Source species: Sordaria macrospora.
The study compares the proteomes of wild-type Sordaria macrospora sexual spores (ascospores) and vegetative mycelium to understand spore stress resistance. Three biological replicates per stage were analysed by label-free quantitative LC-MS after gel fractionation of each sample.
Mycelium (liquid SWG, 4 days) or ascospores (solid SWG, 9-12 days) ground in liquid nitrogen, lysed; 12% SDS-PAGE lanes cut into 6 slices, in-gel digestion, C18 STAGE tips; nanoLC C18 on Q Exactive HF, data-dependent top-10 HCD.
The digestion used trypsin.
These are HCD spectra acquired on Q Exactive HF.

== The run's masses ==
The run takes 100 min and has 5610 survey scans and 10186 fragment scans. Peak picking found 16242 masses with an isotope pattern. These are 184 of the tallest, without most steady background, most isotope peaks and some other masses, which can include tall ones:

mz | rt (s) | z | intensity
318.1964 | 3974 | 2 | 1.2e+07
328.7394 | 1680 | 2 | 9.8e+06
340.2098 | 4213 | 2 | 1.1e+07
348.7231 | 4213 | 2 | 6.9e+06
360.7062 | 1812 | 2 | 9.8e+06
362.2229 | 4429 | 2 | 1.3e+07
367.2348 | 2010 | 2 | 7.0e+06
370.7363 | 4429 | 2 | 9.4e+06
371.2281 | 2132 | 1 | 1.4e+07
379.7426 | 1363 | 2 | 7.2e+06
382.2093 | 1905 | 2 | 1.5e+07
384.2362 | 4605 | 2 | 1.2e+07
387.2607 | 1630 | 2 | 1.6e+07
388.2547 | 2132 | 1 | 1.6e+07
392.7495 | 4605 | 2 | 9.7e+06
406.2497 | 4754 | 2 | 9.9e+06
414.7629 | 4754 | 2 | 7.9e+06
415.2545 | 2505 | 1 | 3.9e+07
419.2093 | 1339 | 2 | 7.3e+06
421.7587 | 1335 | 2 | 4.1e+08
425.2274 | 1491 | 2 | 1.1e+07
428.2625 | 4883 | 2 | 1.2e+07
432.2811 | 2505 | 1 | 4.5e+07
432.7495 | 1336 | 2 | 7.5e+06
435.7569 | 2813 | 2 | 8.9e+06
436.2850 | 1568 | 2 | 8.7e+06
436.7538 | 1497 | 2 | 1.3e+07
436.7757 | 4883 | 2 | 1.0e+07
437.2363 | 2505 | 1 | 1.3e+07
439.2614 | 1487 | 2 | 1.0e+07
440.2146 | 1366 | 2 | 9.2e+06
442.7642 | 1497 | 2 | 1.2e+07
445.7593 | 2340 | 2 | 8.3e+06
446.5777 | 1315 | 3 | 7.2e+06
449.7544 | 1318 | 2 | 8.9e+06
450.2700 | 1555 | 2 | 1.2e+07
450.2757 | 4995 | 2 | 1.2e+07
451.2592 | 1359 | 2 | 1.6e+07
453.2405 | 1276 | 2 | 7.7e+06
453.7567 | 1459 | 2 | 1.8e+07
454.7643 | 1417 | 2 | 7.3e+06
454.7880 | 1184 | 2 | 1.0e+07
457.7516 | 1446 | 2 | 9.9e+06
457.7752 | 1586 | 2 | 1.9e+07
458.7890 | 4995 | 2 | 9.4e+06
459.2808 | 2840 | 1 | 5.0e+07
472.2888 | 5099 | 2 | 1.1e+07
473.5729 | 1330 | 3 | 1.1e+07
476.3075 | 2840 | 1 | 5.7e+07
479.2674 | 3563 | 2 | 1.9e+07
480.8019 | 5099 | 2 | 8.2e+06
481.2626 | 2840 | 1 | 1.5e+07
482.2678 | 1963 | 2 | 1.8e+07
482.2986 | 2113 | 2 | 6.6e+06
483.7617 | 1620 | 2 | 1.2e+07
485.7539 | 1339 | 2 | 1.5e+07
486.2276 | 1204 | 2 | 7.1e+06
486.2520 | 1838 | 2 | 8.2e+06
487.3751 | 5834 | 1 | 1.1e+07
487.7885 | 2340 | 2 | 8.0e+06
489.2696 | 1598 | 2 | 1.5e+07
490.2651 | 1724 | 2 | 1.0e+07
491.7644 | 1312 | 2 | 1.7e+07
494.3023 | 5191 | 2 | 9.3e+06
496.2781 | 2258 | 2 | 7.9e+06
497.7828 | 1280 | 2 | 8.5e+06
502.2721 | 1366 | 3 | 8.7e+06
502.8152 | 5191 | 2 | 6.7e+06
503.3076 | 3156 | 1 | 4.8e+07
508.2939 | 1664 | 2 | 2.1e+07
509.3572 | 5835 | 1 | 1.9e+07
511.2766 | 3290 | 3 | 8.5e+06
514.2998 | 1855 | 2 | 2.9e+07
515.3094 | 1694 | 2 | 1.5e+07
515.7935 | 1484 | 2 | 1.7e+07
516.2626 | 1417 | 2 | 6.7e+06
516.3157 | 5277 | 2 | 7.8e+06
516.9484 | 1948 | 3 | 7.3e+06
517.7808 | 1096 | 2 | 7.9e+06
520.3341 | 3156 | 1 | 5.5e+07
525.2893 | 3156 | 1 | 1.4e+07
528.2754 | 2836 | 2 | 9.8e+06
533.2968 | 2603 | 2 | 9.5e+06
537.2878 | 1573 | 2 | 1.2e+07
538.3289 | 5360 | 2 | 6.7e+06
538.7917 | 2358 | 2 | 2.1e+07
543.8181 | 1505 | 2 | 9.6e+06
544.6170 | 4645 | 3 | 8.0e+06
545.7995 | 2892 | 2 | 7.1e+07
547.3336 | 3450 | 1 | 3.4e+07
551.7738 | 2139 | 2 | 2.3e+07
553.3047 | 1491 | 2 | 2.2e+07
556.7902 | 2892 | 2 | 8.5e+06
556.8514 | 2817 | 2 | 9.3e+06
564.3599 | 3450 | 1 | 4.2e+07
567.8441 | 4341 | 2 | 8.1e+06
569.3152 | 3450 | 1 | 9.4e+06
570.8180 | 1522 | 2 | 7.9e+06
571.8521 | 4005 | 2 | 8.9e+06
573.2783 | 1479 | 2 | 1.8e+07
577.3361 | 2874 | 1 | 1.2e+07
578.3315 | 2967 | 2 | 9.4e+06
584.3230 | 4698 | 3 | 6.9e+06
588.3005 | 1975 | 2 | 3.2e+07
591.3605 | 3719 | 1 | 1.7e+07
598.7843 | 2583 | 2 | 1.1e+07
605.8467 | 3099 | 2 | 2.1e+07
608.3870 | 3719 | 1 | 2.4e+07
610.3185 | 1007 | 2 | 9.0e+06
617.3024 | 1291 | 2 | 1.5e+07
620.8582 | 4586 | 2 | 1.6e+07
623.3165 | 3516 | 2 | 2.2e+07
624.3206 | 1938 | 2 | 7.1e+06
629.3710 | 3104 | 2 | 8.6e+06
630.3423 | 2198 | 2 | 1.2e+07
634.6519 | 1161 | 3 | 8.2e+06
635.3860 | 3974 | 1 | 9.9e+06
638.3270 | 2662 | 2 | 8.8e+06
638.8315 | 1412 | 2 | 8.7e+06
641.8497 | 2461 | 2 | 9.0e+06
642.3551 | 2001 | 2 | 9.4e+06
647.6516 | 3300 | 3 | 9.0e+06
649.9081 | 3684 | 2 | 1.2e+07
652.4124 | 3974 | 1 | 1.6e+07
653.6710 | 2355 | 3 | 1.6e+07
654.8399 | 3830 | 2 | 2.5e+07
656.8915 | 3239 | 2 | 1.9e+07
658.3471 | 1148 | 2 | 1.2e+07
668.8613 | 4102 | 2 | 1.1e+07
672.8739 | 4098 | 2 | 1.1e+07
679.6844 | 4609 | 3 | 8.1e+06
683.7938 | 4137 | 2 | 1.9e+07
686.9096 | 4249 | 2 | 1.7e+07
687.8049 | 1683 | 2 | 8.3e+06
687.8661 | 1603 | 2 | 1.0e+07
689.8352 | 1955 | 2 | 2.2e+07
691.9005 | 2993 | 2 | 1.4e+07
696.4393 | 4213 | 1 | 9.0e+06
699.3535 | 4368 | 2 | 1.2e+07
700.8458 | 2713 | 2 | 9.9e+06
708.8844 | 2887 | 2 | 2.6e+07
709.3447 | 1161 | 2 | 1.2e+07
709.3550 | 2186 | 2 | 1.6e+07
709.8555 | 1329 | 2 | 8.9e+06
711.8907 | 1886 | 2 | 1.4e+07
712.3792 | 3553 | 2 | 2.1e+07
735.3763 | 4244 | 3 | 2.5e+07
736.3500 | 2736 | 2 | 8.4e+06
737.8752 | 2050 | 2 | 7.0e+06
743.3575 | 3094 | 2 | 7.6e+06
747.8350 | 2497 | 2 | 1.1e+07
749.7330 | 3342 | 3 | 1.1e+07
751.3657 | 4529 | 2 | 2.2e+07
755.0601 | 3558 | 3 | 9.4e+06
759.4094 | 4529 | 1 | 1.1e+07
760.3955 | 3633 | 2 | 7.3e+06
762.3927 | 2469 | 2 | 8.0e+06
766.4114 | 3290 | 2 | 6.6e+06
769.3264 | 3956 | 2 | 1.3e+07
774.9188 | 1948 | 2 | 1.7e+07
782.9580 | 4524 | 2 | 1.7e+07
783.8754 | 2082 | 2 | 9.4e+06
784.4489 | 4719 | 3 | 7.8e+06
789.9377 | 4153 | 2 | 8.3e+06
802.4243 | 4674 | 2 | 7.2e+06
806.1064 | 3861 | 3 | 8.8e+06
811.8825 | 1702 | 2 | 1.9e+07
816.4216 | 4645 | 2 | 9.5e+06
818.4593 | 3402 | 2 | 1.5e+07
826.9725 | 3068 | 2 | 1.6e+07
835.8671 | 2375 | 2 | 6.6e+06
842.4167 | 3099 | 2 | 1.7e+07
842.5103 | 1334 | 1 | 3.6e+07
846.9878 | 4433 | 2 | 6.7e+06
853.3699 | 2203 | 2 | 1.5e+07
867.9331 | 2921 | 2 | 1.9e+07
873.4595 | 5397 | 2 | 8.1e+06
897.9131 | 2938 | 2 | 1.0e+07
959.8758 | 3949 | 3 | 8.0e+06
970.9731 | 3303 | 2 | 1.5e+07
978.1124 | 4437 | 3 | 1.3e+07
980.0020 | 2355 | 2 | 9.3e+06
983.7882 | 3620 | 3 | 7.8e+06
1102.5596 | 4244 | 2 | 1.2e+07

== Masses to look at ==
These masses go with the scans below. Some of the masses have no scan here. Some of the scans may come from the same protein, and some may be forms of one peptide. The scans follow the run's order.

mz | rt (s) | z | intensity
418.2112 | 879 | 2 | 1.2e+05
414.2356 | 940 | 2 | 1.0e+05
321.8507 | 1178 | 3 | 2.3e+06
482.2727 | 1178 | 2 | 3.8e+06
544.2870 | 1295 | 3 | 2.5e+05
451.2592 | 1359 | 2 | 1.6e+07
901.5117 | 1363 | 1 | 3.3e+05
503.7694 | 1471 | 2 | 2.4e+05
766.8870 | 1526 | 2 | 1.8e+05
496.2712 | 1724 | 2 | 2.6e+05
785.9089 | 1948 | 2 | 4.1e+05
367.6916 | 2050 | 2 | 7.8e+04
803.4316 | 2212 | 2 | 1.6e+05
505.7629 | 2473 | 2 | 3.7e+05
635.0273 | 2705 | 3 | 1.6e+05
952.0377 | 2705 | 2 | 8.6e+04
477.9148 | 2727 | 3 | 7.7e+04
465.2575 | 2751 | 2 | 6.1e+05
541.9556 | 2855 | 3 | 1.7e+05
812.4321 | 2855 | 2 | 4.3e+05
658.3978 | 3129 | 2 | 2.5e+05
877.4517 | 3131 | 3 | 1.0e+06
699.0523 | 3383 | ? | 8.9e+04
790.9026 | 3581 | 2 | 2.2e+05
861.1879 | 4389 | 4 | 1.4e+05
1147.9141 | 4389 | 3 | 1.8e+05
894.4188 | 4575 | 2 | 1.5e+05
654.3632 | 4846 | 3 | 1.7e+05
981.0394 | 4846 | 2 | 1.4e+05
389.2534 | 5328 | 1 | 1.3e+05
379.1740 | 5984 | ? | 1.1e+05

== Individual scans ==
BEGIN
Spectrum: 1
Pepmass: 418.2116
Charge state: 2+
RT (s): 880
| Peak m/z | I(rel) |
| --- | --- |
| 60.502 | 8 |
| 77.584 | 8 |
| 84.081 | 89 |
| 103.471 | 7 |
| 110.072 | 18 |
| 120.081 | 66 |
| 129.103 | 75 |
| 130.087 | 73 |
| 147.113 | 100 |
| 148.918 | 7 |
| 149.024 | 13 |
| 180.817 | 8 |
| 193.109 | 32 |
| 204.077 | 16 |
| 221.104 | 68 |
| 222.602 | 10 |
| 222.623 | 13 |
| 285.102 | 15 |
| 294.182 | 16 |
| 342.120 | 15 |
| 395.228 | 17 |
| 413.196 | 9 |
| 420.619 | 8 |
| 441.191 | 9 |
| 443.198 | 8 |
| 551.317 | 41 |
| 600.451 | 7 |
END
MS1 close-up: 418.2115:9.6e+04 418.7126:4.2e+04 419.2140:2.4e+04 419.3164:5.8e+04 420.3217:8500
Putative peptide: M(+15.99)HGVTFK
P(correct): 99%
From: 60S ribosomal protein L31 (SMACR_01613, A0A8S9A328)
Labelled peaks: 84.081 (immonium K-NH3), 110.072 (immonium H), 120.081 (immonium F), 129.103 (y1-H2O), 130.087 (y1-NH3), 147.113 (y1), 221.104 (b2-CH4SO), 285.102 (b2), 294.182 (y2), 342.120 (b3), 395.228 (y3), 413.196 (a4), 441.191 (b4), 551.317 (y5)

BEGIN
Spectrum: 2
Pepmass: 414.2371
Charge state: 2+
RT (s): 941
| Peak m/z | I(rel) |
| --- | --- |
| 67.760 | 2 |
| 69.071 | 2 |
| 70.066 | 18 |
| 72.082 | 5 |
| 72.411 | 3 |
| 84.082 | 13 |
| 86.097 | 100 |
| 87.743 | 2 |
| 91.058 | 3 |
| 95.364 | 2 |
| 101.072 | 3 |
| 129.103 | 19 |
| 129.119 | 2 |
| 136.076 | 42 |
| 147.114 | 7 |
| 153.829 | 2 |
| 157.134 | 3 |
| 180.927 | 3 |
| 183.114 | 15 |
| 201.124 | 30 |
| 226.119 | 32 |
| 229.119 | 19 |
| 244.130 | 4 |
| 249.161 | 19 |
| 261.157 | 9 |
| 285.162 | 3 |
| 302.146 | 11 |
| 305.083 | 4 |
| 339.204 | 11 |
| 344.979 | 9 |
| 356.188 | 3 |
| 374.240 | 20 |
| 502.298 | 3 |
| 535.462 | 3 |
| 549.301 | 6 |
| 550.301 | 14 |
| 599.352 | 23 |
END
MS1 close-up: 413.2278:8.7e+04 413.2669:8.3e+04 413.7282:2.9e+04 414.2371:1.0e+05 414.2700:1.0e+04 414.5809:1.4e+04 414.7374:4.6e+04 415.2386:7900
Putative peptide: IDPQLNK
P(correct): 99%
From: 60S ribosomal protein L31 (SMACR_01613, A0A8S9A328)
Labelled peaks: 70.066 (immonium P), 84.082 (immonium K-NH3), 86.097 (immonium L/I), 101.072 (immonium Q), 129.103 (y1-H2O), 147.114 (y1), 201.124 (a2), 226.119 (internal PQ), 229.119 (b2), 244.130 (y2-NH3), 261.157 (y2), 339.204 (internal PQL), 374.240 (y3), 502.298 (y4), 549.301 (b5-H2O), 599.352 (y5)

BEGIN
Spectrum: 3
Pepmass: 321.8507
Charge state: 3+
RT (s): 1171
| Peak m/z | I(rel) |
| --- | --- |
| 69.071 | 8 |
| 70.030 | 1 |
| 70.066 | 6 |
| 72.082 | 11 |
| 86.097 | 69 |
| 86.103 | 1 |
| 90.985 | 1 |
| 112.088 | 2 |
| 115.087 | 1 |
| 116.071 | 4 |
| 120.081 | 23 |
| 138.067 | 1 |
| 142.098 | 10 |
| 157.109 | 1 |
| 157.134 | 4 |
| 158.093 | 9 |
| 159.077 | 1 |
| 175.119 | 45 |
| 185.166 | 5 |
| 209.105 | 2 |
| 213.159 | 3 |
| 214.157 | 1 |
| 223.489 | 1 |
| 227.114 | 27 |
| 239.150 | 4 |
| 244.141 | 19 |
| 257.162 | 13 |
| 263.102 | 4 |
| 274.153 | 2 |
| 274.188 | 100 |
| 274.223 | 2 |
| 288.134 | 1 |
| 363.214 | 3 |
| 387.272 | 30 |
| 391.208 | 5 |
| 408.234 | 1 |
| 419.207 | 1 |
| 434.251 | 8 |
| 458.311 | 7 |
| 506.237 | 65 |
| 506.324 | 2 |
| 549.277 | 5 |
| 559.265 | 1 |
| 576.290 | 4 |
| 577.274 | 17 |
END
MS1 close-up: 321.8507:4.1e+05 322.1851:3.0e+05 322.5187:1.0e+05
Putative peptide: SRFDAIVR
P(correct): 99%
From: 60S ribosomal protein L11 (SMACR_05964, A0A8S8ZY52)
Labelled peaks: 72.082 (immonium V), 86.097 (immonium L/I), 112.088 (immonium R-NH3), 120.081 (immonium F), 157.109 (y1-H2O), 158.093 (y1-NH3), 175.119 (y1), 185.166 (internal IV-CO), 213.159 (internal IV), 227.114 (b2-NH3), 244.141 (b2), 257.162 (y2-NH3), 263.102 (internal FD), 274.188 (y2), 363.214 (a3), 387.272 (y3), 391.208 (b3), 419.207 (internal RFD), 458.311 (y4), 506.237 (b4), 549.277 (a5), 559.265 (b5-H2O), 577.274 (b5)

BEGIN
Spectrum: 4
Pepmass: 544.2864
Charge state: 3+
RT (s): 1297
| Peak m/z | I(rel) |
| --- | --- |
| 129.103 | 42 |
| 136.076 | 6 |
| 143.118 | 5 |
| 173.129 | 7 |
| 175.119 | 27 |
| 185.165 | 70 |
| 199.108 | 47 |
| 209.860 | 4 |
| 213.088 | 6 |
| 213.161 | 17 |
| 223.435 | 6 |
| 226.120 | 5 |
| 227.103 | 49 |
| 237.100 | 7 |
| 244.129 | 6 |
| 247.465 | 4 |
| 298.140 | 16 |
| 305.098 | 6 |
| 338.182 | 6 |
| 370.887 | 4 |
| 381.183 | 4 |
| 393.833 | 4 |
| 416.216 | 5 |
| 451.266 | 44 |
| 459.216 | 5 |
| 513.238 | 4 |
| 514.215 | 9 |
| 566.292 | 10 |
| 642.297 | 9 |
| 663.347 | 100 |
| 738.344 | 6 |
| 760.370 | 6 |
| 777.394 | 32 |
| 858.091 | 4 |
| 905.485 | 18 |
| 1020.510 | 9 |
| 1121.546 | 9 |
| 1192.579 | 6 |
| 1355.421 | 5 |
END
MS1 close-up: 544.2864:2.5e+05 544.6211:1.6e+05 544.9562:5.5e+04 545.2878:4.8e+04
Putative peptide: IVPEATDKNPDLYR
P(correct): 99%
From: Uncharacterized protein (SMACR_01967, A0A8S8ZPQ4)
Labelled peaks: 136.076 (immonium Y), 175.119 (y1), 185.165 (a2), 199.108 (internal PE-CO), 213.088 (internal PD), 213.161 (b2), 227.103 (internal PE), 244.129 (internal DK), 298.140 (internal PEA), 338.182 (y2), 416.216 (internal ATDK), 451.266 (y3), 514.215 (internal PEATD), 566.292 (y4), 663.347 (y5), 760.370 (y6-NH3), 777.394 (y6), 905.485 (y7), 1020.510 (y8), 1121.546 (y9)

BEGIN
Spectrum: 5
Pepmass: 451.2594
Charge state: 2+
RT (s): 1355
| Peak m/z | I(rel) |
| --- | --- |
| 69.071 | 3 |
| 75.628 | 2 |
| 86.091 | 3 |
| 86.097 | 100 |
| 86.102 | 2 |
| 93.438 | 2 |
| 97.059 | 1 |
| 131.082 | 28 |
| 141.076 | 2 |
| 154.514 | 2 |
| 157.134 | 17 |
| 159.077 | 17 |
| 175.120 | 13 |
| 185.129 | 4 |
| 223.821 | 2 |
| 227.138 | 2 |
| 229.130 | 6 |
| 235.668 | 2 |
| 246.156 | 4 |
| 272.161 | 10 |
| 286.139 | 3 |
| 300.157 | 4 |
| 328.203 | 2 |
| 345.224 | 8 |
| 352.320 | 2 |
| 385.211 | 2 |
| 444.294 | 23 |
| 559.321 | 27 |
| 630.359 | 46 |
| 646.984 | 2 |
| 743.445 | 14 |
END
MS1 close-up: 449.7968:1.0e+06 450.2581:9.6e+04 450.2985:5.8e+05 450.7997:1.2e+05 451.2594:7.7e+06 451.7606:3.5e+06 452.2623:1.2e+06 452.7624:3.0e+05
Putative peptide: SAIADVVAR
P(correct): 99%
From: 60S ribosomal protein L31 (SMACR_01613, A0A8S9A328)
Labelled peaks: 86.097 (immonium L/I), 131.082 (a2), 157.134 (internal AI-CO), 159.077 (b2), 175.120 (y1), 185.129 (internal AI), 229.130 (y2-NH3), 246.156 (y2), 272.161 (b3), 286.139 (internal ADV), 300.157 (internal IAD), 345.224 (y3), 385.211 (internal ADVV), 444.294 (y4), 559.321 (y5), 630.359 (y6), 743.445 (y7)

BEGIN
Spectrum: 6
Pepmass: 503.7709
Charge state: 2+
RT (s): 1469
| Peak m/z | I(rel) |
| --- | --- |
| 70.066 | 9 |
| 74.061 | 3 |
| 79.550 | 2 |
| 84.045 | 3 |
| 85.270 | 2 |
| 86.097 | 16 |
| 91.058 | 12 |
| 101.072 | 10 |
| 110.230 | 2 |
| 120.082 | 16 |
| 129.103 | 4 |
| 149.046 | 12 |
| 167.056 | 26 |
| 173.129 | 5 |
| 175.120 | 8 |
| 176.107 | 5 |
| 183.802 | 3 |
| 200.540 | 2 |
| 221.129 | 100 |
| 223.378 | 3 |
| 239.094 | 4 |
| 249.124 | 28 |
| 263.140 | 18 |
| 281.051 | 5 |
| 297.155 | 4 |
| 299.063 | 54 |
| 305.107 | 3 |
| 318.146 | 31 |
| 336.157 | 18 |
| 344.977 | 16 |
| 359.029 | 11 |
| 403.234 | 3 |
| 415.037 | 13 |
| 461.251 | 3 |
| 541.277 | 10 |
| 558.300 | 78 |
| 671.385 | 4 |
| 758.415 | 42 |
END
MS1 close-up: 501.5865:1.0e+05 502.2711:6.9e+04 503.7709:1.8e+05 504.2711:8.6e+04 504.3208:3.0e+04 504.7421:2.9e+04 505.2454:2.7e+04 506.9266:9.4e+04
Putative peptide: TFSLPAQSR
P(correct): 99%
From: Uncharacterized protein (SMACR_01967, A0A8S8ZPQ4)
Labelled peaks: 70.066 (immonium P), 74.061 (a1), 84.045 (immonium Q-NH3), 86.097 (immonium L/I), 101.072 (immonium Q), 120.082 (immonium F), 175.120 (y1), 221.129 (a2), 249.124 (b2), 297.155 (internal PAQ), 318.146 (b3-H2O), 336.157 (b3), 461.251 (y4), 541.277 (y5-NH3), 558.300 (y5), 671.385 (y6), 758.415 (y7)

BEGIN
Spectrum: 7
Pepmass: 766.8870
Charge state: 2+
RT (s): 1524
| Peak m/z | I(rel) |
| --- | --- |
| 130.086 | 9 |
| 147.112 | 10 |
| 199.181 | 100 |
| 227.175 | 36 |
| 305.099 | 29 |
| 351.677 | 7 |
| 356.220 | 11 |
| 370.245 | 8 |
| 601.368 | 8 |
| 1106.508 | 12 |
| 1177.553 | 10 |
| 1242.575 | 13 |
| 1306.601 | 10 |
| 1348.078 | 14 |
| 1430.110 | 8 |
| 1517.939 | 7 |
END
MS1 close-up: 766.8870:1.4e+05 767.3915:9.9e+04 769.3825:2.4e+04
Putative peptide: LIEAEDNM(+15.99)NVQLK
P(correct): 90%
From: Small nuclear ribonucleoprotein Sm D3 (SMACR_03101, A0A8S8ZBY0)
Labelled peaks: 130.086 (y1-NH3), 147.112 (y1), 199.181 (a2), 227.175 (b2), 356.220 (b3), 370.245 (y3-H2O), 601.368 (y5), 1106.508 (y9), 1177.553 (y10), 1306.601 (y11)

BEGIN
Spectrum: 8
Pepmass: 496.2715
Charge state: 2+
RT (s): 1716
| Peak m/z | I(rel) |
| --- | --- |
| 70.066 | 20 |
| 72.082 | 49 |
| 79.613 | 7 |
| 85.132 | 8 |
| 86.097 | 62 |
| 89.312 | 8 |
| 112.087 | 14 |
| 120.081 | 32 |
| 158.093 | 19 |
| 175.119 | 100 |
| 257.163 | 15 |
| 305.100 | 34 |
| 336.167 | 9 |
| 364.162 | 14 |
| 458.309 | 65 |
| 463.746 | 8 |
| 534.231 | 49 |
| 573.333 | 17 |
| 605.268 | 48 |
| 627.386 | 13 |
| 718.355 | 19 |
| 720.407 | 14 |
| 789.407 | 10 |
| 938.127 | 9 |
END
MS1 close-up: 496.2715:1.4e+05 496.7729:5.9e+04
Against scan 3, the neutral mass is about 28.00 Da heavier. Shared peaks include scan 3's y1 and y4. Shifted by that mass: that scan's b4 to 534.231, b5 to 605.268.
Putative peptide: (+27.99)-SRFDAIVR
P(correct): 75%
Other contenders: S(+27.99)RFDAIVR [15%]
The doubt is over which residue is modified.
From: 60S ribosomal protein L11 (SMACR_05964, A0A8S8ZY52)
Labelled peaks for the first candidate: 72.082 (immonium V), 86.097 (immonium L/I), 112.087 (immonium R-NH3), 120.081 (immonium F), 158.093 (y1-NH3), 175.119 (y1), 257.163 (y2-NH3), 458.309 (y4), 534.231 (b4), 573.333 (y5), 605.268 (b5), 718.355 (b6), 720.407 (y6)

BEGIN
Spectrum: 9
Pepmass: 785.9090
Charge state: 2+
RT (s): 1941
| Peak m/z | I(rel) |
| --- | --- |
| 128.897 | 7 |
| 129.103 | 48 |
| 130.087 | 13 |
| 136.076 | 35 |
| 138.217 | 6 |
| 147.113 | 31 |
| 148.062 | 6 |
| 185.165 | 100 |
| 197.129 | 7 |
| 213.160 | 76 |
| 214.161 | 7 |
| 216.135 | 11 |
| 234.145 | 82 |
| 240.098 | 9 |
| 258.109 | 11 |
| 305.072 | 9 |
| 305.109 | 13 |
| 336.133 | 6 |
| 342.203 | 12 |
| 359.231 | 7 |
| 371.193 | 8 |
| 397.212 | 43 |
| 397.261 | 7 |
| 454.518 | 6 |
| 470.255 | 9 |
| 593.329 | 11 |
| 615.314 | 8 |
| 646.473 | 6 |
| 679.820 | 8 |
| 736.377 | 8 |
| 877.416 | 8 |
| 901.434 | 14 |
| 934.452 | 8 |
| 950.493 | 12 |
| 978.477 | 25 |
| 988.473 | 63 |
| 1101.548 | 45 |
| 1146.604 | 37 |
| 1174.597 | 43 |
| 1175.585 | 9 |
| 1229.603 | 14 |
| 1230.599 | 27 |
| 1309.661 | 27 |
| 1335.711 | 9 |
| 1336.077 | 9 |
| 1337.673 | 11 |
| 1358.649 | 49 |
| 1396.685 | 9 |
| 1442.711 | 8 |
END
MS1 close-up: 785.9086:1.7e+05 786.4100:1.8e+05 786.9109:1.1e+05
Putative peptide: unidentified

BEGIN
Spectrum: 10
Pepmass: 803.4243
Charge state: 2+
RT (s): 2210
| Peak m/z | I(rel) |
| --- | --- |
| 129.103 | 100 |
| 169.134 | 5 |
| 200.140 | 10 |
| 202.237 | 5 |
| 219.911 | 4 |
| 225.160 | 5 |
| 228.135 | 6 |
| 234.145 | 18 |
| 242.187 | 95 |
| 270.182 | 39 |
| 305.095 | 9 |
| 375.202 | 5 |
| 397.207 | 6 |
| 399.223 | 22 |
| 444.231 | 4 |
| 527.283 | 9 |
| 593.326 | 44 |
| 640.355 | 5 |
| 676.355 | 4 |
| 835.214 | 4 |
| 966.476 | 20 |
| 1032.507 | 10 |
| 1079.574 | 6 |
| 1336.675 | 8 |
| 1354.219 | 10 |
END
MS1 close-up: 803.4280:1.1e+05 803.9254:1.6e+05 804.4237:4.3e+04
Putative peptide: (+57.02)-VLEQLSGQTPVYSK
P(correct): 70%
From: 60S ribosomal protein L11 (SMACR_05964, A0A8S8ZY52), if the peptide is right
Labelled peaks: 129.103 (a1), 234.145 (y2), 242.187 (a2), 270.182 (b2), 397.207 (y3), 399.223 (b3), 527.283 (b4), 593.326 (y5), 966.476 (y9), 1079.574 (y10), 1336.675 (y12)

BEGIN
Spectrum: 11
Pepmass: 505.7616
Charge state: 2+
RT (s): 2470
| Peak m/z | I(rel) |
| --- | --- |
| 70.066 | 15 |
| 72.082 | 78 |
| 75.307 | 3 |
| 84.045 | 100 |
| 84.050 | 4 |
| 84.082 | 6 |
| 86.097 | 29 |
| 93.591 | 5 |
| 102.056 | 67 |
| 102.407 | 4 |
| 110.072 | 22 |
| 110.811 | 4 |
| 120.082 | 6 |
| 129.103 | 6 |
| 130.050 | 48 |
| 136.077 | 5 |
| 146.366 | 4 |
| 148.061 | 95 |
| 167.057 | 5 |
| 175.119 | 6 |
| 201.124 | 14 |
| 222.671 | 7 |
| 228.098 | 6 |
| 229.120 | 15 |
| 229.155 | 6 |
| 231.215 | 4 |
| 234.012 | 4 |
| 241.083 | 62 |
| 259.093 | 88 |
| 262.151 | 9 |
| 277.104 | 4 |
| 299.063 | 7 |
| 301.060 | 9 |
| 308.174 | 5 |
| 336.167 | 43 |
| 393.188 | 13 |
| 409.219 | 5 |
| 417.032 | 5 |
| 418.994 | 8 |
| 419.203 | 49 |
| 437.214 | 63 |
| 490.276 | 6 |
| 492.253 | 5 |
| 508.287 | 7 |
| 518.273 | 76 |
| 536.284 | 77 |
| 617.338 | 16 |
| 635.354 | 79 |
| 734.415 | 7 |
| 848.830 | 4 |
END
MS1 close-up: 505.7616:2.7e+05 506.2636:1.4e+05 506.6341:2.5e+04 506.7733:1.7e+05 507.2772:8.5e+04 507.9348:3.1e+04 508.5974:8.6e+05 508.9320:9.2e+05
Putative peptide: (+27.99)-GLHTVVVEE
P(correct): 90%
From: 60S ribosomal protein L31 (SMACR_01613, A0A8S9A328)
Labelled peaks: 72.082 (immonium V), 84.045 (immonium E-H2O), 86.097 (immonium L/I), 102.056 (immonium E), 110.072 (immonium H), 130.050 (y1-H2O), 148.061 (y1), 201.124 (internal TV), 229.120 (internal VE), 259.093 (y2-H2O), 277.104 (y2), 308.174 (a3), 336.167 (b3), 409.219 (a4), 419.203 (b4-H2O), 437.214 (b4), 508.287 (a5), 518.273 (b5-H2O), 536.284 (b5), 617.338 (b6-H2O), 635.354 (b6), 734.415 (b7)

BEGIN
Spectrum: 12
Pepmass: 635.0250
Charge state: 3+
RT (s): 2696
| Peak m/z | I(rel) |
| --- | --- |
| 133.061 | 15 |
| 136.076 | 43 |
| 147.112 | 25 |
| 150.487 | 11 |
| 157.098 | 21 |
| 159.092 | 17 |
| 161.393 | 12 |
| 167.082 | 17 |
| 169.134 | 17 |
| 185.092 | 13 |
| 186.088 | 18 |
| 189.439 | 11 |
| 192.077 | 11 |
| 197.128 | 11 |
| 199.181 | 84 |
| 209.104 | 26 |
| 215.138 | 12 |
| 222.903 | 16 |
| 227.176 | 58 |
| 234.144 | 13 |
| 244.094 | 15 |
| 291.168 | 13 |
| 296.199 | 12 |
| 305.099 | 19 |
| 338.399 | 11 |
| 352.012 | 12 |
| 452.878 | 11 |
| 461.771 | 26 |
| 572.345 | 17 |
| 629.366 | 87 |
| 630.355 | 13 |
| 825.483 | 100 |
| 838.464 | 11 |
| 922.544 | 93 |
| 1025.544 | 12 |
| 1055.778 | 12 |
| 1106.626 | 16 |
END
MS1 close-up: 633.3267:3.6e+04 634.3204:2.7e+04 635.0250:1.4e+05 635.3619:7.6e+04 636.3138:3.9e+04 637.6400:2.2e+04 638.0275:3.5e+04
Putative peptide: LIVGAGQASPSPPVGPALGSK
P(correct): 90%
From: Large ribosomal subunit protein uL11m (SMACR_01811, A0A8S9A4S6)
Labelled peaks: 147.112 (y1), 157.098 (internal VG), 167.082 (internal SP-H2O), 169.134 (internal PV-CO), 185.092 (internal SP), 186.088 (internal GQ), 197.128 (internal PV), 199.181 (a2), 227.176 (b2), 234.144 (y2), 291.168 (y3), 461.771 (y10 2+), 572.345 (y6), 629.366 (y7), 825.483 (y9), 922.544 (y10), 1106.626 (y12)

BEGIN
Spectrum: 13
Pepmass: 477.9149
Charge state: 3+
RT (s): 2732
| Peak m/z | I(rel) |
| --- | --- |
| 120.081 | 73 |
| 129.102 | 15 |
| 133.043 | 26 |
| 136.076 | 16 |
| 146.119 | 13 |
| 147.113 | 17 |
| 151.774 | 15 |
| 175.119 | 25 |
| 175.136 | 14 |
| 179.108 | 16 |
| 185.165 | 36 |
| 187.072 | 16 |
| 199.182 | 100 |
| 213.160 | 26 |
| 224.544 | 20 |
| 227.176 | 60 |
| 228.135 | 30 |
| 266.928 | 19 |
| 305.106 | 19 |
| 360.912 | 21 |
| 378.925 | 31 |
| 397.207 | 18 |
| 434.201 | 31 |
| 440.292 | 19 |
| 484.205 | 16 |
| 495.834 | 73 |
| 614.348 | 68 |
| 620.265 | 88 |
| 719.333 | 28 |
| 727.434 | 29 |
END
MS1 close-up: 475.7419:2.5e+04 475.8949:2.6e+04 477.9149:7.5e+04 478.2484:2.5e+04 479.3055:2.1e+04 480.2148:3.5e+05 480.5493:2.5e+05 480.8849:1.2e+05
Putative peptide: LVLNIC(+57.02)VGESGDR
P(correct): 99%
From: 60S ribosomal protein L11 (SMACR_05964, A0A8S8ZY52)
Labelled peaks: 133.043 (immonium C(cam)), 175.119 (y1), 185.165 (a2), 213.160 (b2), 434.201 (y4), 440.292 (b4), 620.265 (y6), 719.333 (y7)

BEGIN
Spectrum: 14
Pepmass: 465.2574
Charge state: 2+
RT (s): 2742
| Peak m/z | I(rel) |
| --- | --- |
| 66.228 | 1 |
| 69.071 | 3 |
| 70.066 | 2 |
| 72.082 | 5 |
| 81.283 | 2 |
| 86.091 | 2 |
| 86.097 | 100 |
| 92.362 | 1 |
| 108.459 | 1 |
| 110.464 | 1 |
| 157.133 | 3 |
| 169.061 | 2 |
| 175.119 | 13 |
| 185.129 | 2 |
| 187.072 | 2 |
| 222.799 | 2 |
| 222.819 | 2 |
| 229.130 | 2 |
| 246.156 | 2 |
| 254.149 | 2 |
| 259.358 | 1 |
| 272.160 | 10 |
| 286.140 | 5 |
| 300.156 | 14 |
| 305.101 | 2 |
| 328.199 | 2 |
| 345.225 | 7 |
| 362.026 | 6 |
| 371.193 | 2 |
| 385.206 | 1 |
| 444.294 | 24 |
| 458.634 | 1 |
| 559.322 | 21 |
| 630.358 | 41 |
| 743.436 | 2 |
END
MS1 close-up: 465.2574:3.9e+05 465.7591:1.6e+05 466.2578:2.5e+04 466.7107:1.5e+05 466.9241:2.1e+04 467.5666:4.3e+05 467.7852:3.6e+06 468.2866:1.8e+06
Relative to scan 5, this peptide measures about 28.00 Da heavier. The peaks in common include that scan's y1, y2, y3, y4, y5, y6 and y7. Shifted by that mass: scan 5's b2 to 187.072, b3 to 300.156.
Putative peptide: (+27.99)-SAIADVVAR
P(correct): 85%
From: 60S ribosomal protein L31 (SMACR_01613, A0A8S9A328)
Labelled peaks: 72.082 (immonium V), 86.097 (immonium L/I), 157.133 (internal AI-CO), 169.061 (b2-H2O), 175.119 (y1), 185.129 (internal AI), 187.072 (b2), 229.130 (y2-NH3), 246.156 (y2), 272.160 (a3), 286.140 (internal ADV), 300.156 (b3), 328.199 (y3-NH3), 345.225 (y3), 371.193 (b4), 385.206 (internal ADVV), 444.294 (y4), 559.322 (y5), 630.358 (y6), 743.436 (y7)

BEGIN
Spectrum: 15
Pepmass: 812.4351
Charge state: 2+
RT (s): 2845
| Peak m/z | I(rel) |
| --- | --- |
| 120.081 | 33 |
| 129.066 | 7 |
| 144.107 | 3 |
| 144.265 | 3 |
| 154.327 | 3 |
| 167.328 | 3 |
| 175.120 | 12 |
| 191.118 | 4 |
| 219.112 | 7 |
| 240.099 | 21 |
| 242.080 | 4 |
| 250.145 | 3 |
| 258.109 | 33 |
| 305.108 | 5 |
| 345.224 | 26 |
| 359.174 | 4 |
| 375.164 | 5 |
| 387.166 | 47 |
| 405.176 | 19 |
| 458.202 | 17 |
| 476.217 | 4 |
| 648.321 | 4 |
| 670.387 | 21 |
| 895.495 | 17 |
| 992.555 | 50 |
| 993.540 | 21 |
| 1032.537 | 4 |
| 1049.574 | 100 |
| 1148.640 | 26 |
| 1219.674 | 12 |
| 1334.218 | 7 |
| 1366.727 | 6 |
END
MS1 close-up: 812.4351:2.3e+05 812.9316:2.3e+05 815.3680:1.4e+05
Putative peptide: EQFAVGPPQPIDAVR
P(correct): 90%
From: Uncharacterized protein (SMACR_01397, A0A8S8ZXW6)
Labelled peaks: 120.081 (immonium F), 175.120 (y1), 191.118 (internal FA-CO), 219.112 (internal FA), 240.099 (b2-H2O), 258.109 (b2), 345.224 (y3), 387.166 (b3-H2O), 405.176 (b3), 458.202 (b4-H2O), 476.217 (b4), 670.387 (y6), 895.495 (y8), 992.555 (y9), 1032.537 (y10-NH3), 1049.574 (y10), 1148.640 (y11), 1219.674 (y12), 1366.727 (y13)

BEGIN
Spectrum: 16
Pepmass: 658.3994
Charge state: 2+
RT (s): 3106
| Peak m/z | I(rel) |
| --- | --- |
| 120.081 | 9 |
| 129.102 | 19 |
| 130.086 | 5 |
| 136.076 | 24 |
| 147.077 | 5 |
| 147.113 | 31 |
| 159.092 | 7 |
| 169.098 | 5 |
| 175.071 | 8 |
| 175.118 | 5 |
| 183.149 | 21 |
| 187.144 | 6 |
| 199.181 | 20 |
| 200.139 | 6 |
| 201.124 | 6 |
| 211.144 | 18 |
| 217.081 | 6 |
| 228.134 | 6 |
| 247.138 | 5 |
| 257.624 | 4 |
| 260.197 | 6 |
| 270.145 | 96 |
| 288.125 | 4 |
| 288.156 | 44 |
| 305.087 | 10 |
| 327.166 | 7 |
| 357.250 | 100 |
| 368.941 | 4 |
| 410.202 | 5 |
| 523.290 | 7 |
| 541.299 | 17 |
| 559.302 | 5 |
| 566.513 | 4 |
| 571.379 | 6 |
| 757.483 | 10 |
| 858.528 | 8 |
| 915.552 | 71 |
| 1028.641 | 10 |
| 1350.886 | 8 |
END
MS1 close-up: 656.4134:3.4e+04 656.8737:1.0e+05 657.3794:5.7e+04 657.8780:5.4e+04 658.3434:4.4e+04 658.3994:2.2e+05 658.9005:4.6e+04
Putative peptide: SSLIGTSVTIPIK
P(correct): 99%
From: Uncharacterized protein (SMACR_01967, A0A8S8ZPQ4)
Labelled peaks: 129.102 (y1-H2O), 130.086 (y1-NH3), 147.077 (a2), 147.113 (y1), 175.071 (b2), 183.149 (internal IP-CO), 201.124 (internal SL), 211.144 (internal IP), 260.197 (y2), 270.145 (b3-H2O), 288.156 (b3), 357.250 (y3), 541.299 (b6-H2O), 559.302 (b6), 571.379 (y5), 757.483 (y7), 858.528 (y8), 915.552 (y9), 1028.641 (y10)

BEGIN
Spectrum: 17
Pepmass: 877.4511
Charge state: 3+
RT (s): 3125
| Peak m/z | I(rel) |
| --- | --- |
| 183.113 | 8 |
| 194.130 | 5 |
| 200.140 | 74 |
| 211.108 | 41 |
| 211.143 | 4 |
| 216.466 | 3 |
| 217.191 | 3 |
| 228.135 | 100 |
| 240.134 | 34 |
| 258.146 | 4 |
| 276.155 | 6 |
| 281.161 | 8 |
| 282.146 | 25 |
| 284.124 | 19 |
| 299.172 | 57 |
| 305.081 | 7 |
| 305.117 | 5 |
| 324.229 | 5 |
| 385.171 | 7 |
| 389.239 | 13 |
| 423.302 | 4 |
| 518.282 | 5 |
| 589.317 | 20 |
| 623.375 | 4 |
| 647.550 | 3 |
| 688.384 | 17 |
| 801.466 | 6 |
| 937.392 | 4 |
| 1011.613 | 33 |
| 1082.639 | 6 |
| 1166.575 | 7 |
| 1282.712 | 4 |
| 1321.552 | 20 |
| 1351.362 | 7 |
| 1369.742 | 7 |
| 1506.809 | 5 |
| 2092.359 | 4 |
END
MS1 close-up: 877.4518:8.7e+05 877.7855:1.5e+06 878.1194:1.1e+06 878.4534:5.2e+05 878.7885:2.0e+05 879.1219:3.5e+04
Putative peptide: NLAPADTPETNHSEAAPLLVAEIEK
P(correct): 99%
From: Superoxide dismutase (SMACR_03915, A0A8S9A464)
Labelled peaks: 200.140 (a2), 211.108 (b2-NH3), 211.143 (internal PL), 228.135 (b2), 240.134 (internal APA), 258.146 (y2-H2O), 276.155 (y2), 281.161 (b3-H2O), 282.146 (b3-NH3), 284.124 (internal PAD), 299.172 (b3), 324.229 (internal PLL), 385.171 (internal PADT), 389.239 (y3), 518.282 (y4), 589.317 (y5), 623.375 (internal PLLVAE), 688.384 (y6), 801.466 (y7), 1011.613 (y9), 1082.639 (y10), 1166.575 (y22 2+), 1282.712 (y12), 1369.742 (y13), 1506.809 (y14)

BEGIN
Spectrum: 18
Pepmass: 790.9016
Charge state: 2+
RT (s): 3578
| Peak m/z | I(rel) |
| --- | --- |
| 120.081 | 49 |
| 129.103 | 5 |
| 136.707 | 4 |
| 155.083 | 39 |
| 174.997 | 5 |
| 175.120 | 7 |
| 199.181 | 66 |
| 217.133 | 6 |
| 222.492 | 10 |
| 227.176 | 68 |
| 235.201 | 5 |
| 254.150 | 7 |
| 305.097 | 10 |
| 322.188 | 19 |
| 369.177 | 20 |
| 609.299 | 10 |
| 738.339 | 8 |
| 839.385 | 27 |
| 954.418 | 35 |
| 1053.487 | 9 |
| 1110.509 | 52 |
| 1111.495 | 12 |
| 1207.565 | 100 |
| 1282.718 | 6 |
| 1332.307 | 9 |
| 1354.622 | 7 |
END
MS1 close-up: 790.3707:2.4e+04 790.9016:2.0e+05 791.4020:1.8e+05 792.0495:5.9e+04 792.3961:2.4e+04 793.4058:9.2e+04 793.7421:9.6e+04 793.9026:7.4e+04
Putative peptide: ILFPGVDTEASEFR
P(correct): 99%
From: N-acetyltransferase domain-containing protein (SMACR_08145, A0A8S8ZEU4)
Labelled peaks: 120.081 (immonium F), 155.083 (internal PG), 175.120 (y1), 199.181 (a2), 227.176 (b2), 254.150 (internal PGV), 322.188 (y2), 369.177 (internal PGVD), 609.299 (y5), 738.339 (y6), 839.385 (y7), 954.418 (y8), 1053.487 (y9), 1110.509 (y10), 1207.565 (y11), 1354.622 (y12)

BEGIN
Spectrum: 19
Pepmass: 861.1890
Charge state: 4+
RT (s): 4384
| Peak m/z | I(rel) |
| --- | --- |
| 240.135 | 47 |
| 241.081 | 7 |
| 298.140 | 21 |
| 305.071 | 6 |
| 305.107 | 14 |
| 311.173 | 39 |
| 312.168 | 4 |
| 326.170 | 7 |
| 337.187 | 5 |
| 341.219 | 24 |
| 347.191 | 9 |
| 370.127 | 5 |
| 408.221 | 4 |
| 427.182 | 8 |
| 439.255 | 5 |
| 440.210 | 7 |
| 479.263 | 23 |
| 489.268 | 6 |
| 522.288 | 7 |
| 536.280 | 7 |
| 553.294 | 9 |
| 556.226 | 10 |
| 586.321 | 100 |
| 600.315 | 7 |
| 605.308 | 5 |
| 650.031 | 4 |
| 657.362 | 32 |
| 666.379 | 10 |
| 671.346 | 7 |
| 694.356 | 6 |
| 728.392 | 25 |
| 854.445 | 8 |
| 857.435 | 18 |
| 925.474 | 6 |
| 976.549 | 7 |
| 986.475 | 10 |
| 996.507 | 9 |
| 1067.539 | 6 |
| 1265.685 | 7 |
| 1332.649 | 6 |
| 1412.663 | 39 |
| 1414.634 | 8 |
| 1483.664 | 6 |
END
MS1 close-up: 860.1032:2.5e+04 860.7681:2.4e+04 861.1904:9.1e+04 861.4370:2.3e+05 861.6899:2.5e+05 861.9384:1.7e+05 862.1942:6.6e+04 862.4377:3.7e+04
Putative peptide: LNIPDLPVGGFAAAASGPAPAAAPAEEEEAAPAAAEK
P(correct): 90%
From: Uncharacterized protein (SMACR_08889, A0A8S9A0H7)
Labelled peaks: 240.135 (internal APA), 298.140 (internal PAE), 311.173 (internal PVGG), 326.170 (internal IPD), 337.187 (internal PAPA), 341.219 (b3), 347.191 (y3), 408.221 (internal PAPAA), 427.182 (internal PAEE), 439.255 (internal IPDL), 440.210 (internal NIPD), 479.263 (internal PAPAAA), 489.268 (y5), 522.288 (internal PDLPV), 536.280 (b5-NH3), 553.294 (b5), 556.226 (internal PAEEE), 586.321 (y6), 657.362 (y7), 666.379 (b6), 728.392 (y8), 857.435 (y9), 976.549 (b10), 986.475 (y10), 1265.685 (b13), 1412.663 (y14), 1483.664 (y15)

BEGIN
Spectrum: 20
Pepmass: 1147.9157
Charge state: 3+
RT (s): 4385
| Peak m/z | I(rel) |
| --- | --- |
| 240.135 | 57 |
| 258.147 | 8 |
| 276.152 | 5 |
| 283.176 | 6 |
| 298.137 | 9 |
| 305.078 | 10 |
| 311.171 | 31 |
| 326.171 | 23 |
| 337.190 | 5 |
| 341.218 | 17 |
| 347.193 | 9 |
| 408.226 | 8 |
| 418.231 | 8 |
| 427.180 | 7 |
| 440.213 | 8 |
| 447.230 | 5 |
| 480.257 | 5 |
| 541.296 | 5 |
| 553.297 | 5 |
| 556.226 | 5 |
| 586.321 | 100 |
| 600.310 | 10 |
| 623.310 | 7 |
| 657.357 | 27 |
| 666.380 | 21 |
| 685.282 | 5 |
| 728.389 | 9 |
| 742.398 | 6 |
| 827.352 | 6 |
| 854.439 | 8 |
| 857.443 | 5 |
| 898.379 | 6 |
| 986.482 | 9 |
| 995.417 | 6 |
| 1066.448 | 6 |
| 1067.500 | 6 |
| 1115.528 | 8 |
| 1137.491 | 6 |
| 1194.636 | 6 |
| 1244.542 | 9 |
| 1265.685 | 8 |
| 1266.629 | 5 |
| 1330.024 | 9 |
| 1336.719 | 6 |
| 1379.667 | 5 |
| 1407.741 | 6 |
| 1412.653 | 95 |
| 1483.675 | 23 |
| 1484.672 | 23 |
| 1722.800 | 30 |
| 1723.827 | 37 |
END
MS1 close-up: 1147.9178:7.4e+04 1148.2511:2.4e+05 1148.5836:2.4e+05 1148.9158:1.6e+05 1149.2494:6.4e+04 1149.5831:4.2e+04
Same neutral mass as scan 19, in a different charge state and at about the same time. The peaks in common include that scan's y3, y6, y7, y8, y9, y10, y14 and y15.
Putative peptide: LNIPDLPVGGFAAAASGPAPAAAPAEEEEAAPAAAEK
P(correct): 99%
From: Uncharacterized protein (SMACR_08889, A0A8S9A0H7)
Labelled peaks: 240.135 (internal APA), 258.147 (y2-H2O), 276.152 (y2), 298.137 (internal PAE), 311.171 (internal PVGG), 326.171 (internal IPD), 341.218 (b3), 347.193 (y3), 408.226 (internal PAPAA), 418.231 (y4), 427.180 (internal PAEE), 440.213 (internal NIPD), 553.297 (b5), 556.226 (internal PAEEE), 586.321 (y6), 657.357 (y7), 666.380 (b6), 728.389 (y8), 857.443 (y9), 986.482 (y10), 1115.528 (y11), 1194.636 (b12), 1244.542 (y12), 1265.685 (b13), 1336.719 (b14), 1379.667 (y31-H2O 2+), 1407.741 (b15), 1412.653 (y14), 1483.675 (y15), 1484.672 (y15 iso1), 1722.800 (y18)

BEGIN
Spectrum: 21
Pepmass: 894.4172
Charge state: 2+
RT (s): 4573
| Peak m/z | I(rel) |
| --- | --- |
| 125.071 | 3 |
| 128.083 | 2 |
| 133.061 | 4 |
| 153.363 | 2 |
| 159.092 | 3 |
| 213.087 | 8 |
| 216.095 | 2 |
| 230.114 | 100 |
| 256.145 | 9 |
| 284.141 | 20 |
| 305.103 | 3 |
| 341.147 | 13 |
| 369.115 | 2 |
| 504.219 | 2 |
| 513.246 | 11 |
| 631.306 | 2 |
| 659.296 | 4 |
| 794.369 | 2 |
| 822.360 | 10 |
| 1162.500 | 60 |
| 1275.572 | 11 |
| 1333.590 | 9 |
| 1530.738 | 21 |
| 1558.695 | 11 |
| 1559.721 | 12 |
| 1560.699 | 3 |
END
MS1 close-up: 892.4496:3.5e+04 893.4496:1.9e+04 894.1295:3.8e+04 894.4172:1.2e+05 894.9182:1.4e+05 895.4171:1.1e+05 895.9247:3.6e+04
Putative peptide: C(+39.99)RPYVYPQDIPWPN
P(correct): 35%
From: Uncharacterized protein (SMACR_01397, A0A8S8ZXW6), if the peptide is right
Labelled peaks: 133.061 (y1), 159.092 (immonium W), 213.087 (y2-NH3), 230.114 (y2), 256.145 (internal PW-CO), 284.141 (internal PW), 341.147 (internal PQD), 513.246 (y4), 631.306 (a5), 659.296 (b5), 794.369 (a6), 822.360 (b6), 1162.500 (b9), 1275.572 (b10)

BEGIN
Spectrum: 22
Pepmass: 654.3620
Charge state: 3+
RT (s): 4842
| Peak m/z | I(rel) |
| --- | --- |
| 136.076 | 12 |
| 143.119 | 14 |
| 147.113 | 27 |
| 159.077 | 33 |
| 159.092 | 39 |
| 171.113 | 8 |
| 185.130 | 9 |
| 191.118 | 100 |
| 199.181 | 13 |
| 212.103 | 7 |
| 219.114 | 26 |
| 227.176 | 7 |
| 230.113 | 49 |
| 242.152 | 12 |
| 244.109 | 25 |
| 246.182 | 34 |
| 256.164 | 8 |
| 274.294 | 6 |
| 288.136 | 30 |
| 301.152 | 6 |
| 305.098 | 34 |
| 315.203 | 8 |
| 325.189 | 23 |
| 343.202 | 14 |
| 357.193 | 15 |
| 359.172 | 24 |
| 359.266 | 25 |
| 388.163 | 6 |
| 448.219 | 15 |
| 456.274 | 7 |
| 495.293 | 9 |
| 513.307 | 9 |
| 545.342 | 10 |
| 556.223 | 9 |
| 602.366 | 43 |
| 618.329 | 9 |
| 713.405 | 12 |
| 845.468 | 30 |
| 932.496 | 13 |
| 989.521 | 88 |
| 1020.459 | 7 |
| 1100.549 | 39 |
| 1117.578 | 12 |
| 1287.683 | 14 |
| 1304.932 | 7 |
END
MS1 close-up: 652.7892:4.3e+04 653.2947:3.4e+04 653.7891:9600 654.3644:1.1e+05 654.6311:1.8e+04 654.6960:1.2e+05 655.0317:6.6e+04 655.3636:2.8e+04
Putative peptide: AFSAALLGIQGSGWGWLVK
P(correct): 99%
From: Superoxide dismutase (SMACR_03915, A0A8S9A464)
Labelled peaks: 143.119 (internal LG-CO), 147.113 (y1), 159.077 (internal SA), 159.092 (immonium W), 171.113 (internal LG), 185.130 (internal AL), 191.118 (a2), 199.181 (internal LL-CO), 212.103 (internal SAA-H2O), 219.114 (b2), 227.176 (internal LL), 230.113 (internal SAA), 242.152 (internal IQ), 244.109 (internal GW), 246.182 (y2), 256.164 (internal AAL), 288.136 (b3-H2O), 357.193 (internal GWL), 359.172 (b4-H2O), 359.266 (y3), 388.163 (internal GSGW), 448.219 (b5), 545.342 (y4), 602.366 (y5), 713.405 (b8-H2O), 845.468 (y7), 932.496 (y8), 989.521 (y9), 1100.549 (y10-NH3), 1117.578 (y10), 1287.683 (y12)

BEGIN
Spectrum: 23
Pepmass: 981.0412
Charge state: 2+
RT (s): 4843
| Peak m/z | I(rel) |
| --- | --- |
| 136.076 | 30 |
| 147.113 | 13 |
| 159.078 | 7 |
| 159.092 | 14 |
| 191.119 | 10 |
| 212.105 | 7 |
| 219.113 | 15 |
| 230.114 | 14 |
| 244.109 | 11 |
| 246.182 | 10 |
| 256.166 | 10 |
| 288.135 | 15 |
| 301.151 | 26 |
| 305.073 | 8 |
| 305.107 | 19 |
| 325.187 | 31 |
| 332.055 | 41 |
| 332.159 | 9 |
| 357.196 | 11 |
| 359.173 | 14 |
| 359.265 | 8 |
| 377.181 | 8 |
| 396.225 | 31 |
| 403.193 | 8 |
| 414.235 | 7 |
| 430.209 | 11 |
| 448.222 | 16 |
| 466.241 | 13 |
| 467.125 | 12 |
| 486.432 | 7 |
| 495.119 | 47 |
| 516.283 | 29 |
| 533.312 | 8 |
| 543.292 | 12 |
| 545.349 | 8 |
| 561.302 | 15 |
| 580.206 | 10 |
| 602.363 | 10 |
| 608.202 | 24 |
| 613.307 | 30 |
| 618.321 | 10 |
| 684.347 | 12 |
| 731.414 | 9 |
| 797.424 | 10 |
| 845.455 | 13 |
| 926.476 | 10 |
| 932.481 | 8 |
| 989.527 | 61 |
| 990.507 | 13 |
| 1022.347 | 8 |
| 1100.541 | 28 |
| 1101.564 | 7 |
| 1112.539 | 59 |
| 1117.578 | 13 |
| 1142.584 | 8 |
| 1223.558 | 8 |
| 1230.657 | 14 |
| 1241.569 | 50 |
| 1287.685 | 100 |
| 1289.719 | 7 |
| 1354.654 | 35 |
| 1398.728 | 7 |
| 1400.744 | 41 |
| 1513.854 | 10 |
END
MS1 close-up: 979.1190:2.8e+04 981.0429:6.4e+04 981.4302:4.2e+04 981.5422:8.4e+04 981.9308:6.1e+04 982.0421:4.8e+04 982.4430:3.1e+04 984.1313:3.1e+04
Same neutral mass as scan 22, in a different charge state and at about the same time. Shared peaks include scan 22's y3, y4, y5, y7, y8, y9, y10 and y12.
Putative peptide: AFSAALLGIQGSGWGWLVK
P(correct): 99%
From: Superoxide dismutase (SMACR_03915, A0A8S9A464)
Labelled peaks: 147.113 (y1), 159.078 (internal SA), 159.092 (immonium W), 191.119 (a2), 212.105 (internal SAA-H2O), 219.113 (b2), 230.114 (internal SAA), 244.109 (internal GW), 246.182 (y2), 256.166 (internal AAL), 288.135 (b3-H2O), 359.173 (b4-H2O), 359.265 (y3), 377.181 (b4), 430.209 (b5-H2O), 448.222 (b5), 543.292 (b6-H2O), 545.349 (y4), 561.302 (b6), 602.363 (y5), 731.414 (b8), 845.455 (y7), 932.481 (y8), 989.527 (y9), 1100.541 (y10-NH3), 1117.578 (y10), 1230.657 (y11), 1287.685 (y12), 1398.728 (b15-H2O), 1400.744 (y13), 1513.854 (y14)

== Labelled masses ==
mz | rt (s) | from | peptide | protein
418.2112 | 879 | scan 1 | M(+15.99)HGVTFK | 60S ribosomal protein L31 (A0A8S9A328)
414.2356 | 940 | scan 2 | IDPQLNK | 60S ribosomal protein L31 (A0A8S9A328)
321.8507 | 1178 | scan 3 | SRFDAIVR | 60S ribosomal protein L11 (A0A8S8ZY52)
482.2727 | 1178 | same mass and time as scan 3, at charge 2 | SRFDAIVR | 60S ribosomal protein L11 (A0A8S8ZY52)
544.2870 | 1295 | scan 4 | IVPEATDKNPDLYR | Uncharacterized protein (A0A8S8ZPQ4)
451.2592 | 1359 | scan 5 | SAIADVVAR | 60S ribosomal protein L31 (A0A8S9A328)
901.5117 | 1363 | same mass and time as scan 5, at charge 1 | SAIADVVAR | 60S ribosomal protein L31 (A0A8S9A328)
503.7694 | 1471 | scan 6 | TFSLPAQSR | Uncharacterized protein (A0A8S8ZPQ4)
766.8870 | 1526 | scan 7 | LIEAEDNM(+15.99)NVQLK | Small nuclear ribonucleoprotein Sm D3 (A0A8S8ZBY0)
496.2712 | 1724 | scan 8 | (+27.99)-SRFDAIVR (site uncertain) | 60S ribosomal protein L11 (A0A8S8ZY52)
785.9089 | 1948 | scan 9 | not assigned | -
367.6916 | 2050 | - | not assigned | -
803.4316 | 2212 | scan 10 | (+57.02)-VLEQLSGQTPVYSK (uncertain) | 60S ribosomal protein L11 (A0A8S8ZY52), if the peptide is right
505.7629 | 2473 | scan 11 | (+27.99)-GLHTVVVEE | 60S ribosomal protein L31 (A0A8S9A328)
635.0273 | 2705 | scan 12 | LIVGAGQASPSPPVGPALGSK | Large ribosomal subunit protein uL11m (A0A8S9A4S6)
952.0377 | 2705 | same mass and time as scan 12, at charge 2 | LIVGAGQASPSPPVGPALGSK | Large ribosomal subunit protein uL11m (A0A8S9A4S6)
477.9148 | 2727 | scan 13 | LVLNIC(+57.02)VGESGDR | 60S ribosomal protein L11 (A0A8S8ZY52)
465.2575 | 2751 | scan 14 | (+27.99)-SAIADVVAR | 60S ribosomal protein L31 (A0A8S9A328)
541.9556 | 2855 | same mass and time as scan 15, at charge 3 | EQFAVGPPQPIDAVR | Uncharacterized protein (A0A8S8ZXW6)
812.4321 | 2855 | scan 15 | EQFAVGPPQPIDAVR | Uncharacterized protein (A0A8S8ZXW6)
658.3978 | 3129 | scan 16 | SSLIGTSVTIPIK | Uncharacterized protein (A0A8S8ZPQ4)
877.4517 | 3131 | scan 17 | NLAPADTPETNHSEAAPLLVAEIEK | Superoxide dismutase (A0A8S9A464)
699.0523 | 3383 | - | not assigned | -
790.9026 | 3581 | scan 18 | ILFPGVDTEASEFR | N-acetyltransferase domain-containing protein (A0A8S8ZEU4)
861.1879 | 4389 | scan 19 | LNIPDLPVGGFAAAASGPAPAAAPAEEEEAAPAAAEK | Uncharacterized protein (A0A8S9A0H7)
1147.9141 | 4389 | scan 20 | LNIPDLPVGGFAAAASGPAPAAAPAEEEEAAPAAAEK | Uncharacterized protein (A0A8S9A0H7)
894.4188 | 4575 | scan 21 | C(+39.99)RPYVYPQDIPWPN (only a guess) | Uncharacterized protein (A0A8S8ZXW6), if the peptide is right
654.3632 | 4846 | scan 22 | AFSAALLGIQGSGWGWLVK | Superoxide dismutase (A0A8S9A464)
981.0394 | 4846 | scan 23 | AFSAALLGIQGSGWGWLVK | Superoxide dismutase (A0A8S9A464)
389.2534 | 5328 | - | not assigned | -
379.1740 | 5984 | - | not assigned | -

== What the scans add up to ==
- Scans 1, 2, 5, 11 and 14: 4 peptides of 60S ribosomal protein L31 (SMACR_01613, A0A8S9A328). These scans cover residues 13-21, 31-37, 62-68 and 114-122 of its 122 residues.
- Scans 3, 8 and 13: 2 peptides of 60S ribosomal protein L11 (SMACR_05964, A0A8S8ZY52). These scans cover residues 19-31 and 167-174 of its 174 residues. Scan 10 may belong here too.
- Scans 4, 6 and 16: 3 peptides of Uncharacterized protein (SMACR_01967, A0A8S8ZPQ4). These scans cover residues 86-94, 150-163 and 178-190 of its 227 residues.
- Scans 17, 22 and 23: 2 peptides of Superoxide dismutase (SMACR_03915, A0A8S9A464). These scans cover residues 112-136 and 147-165 of its 247 residues.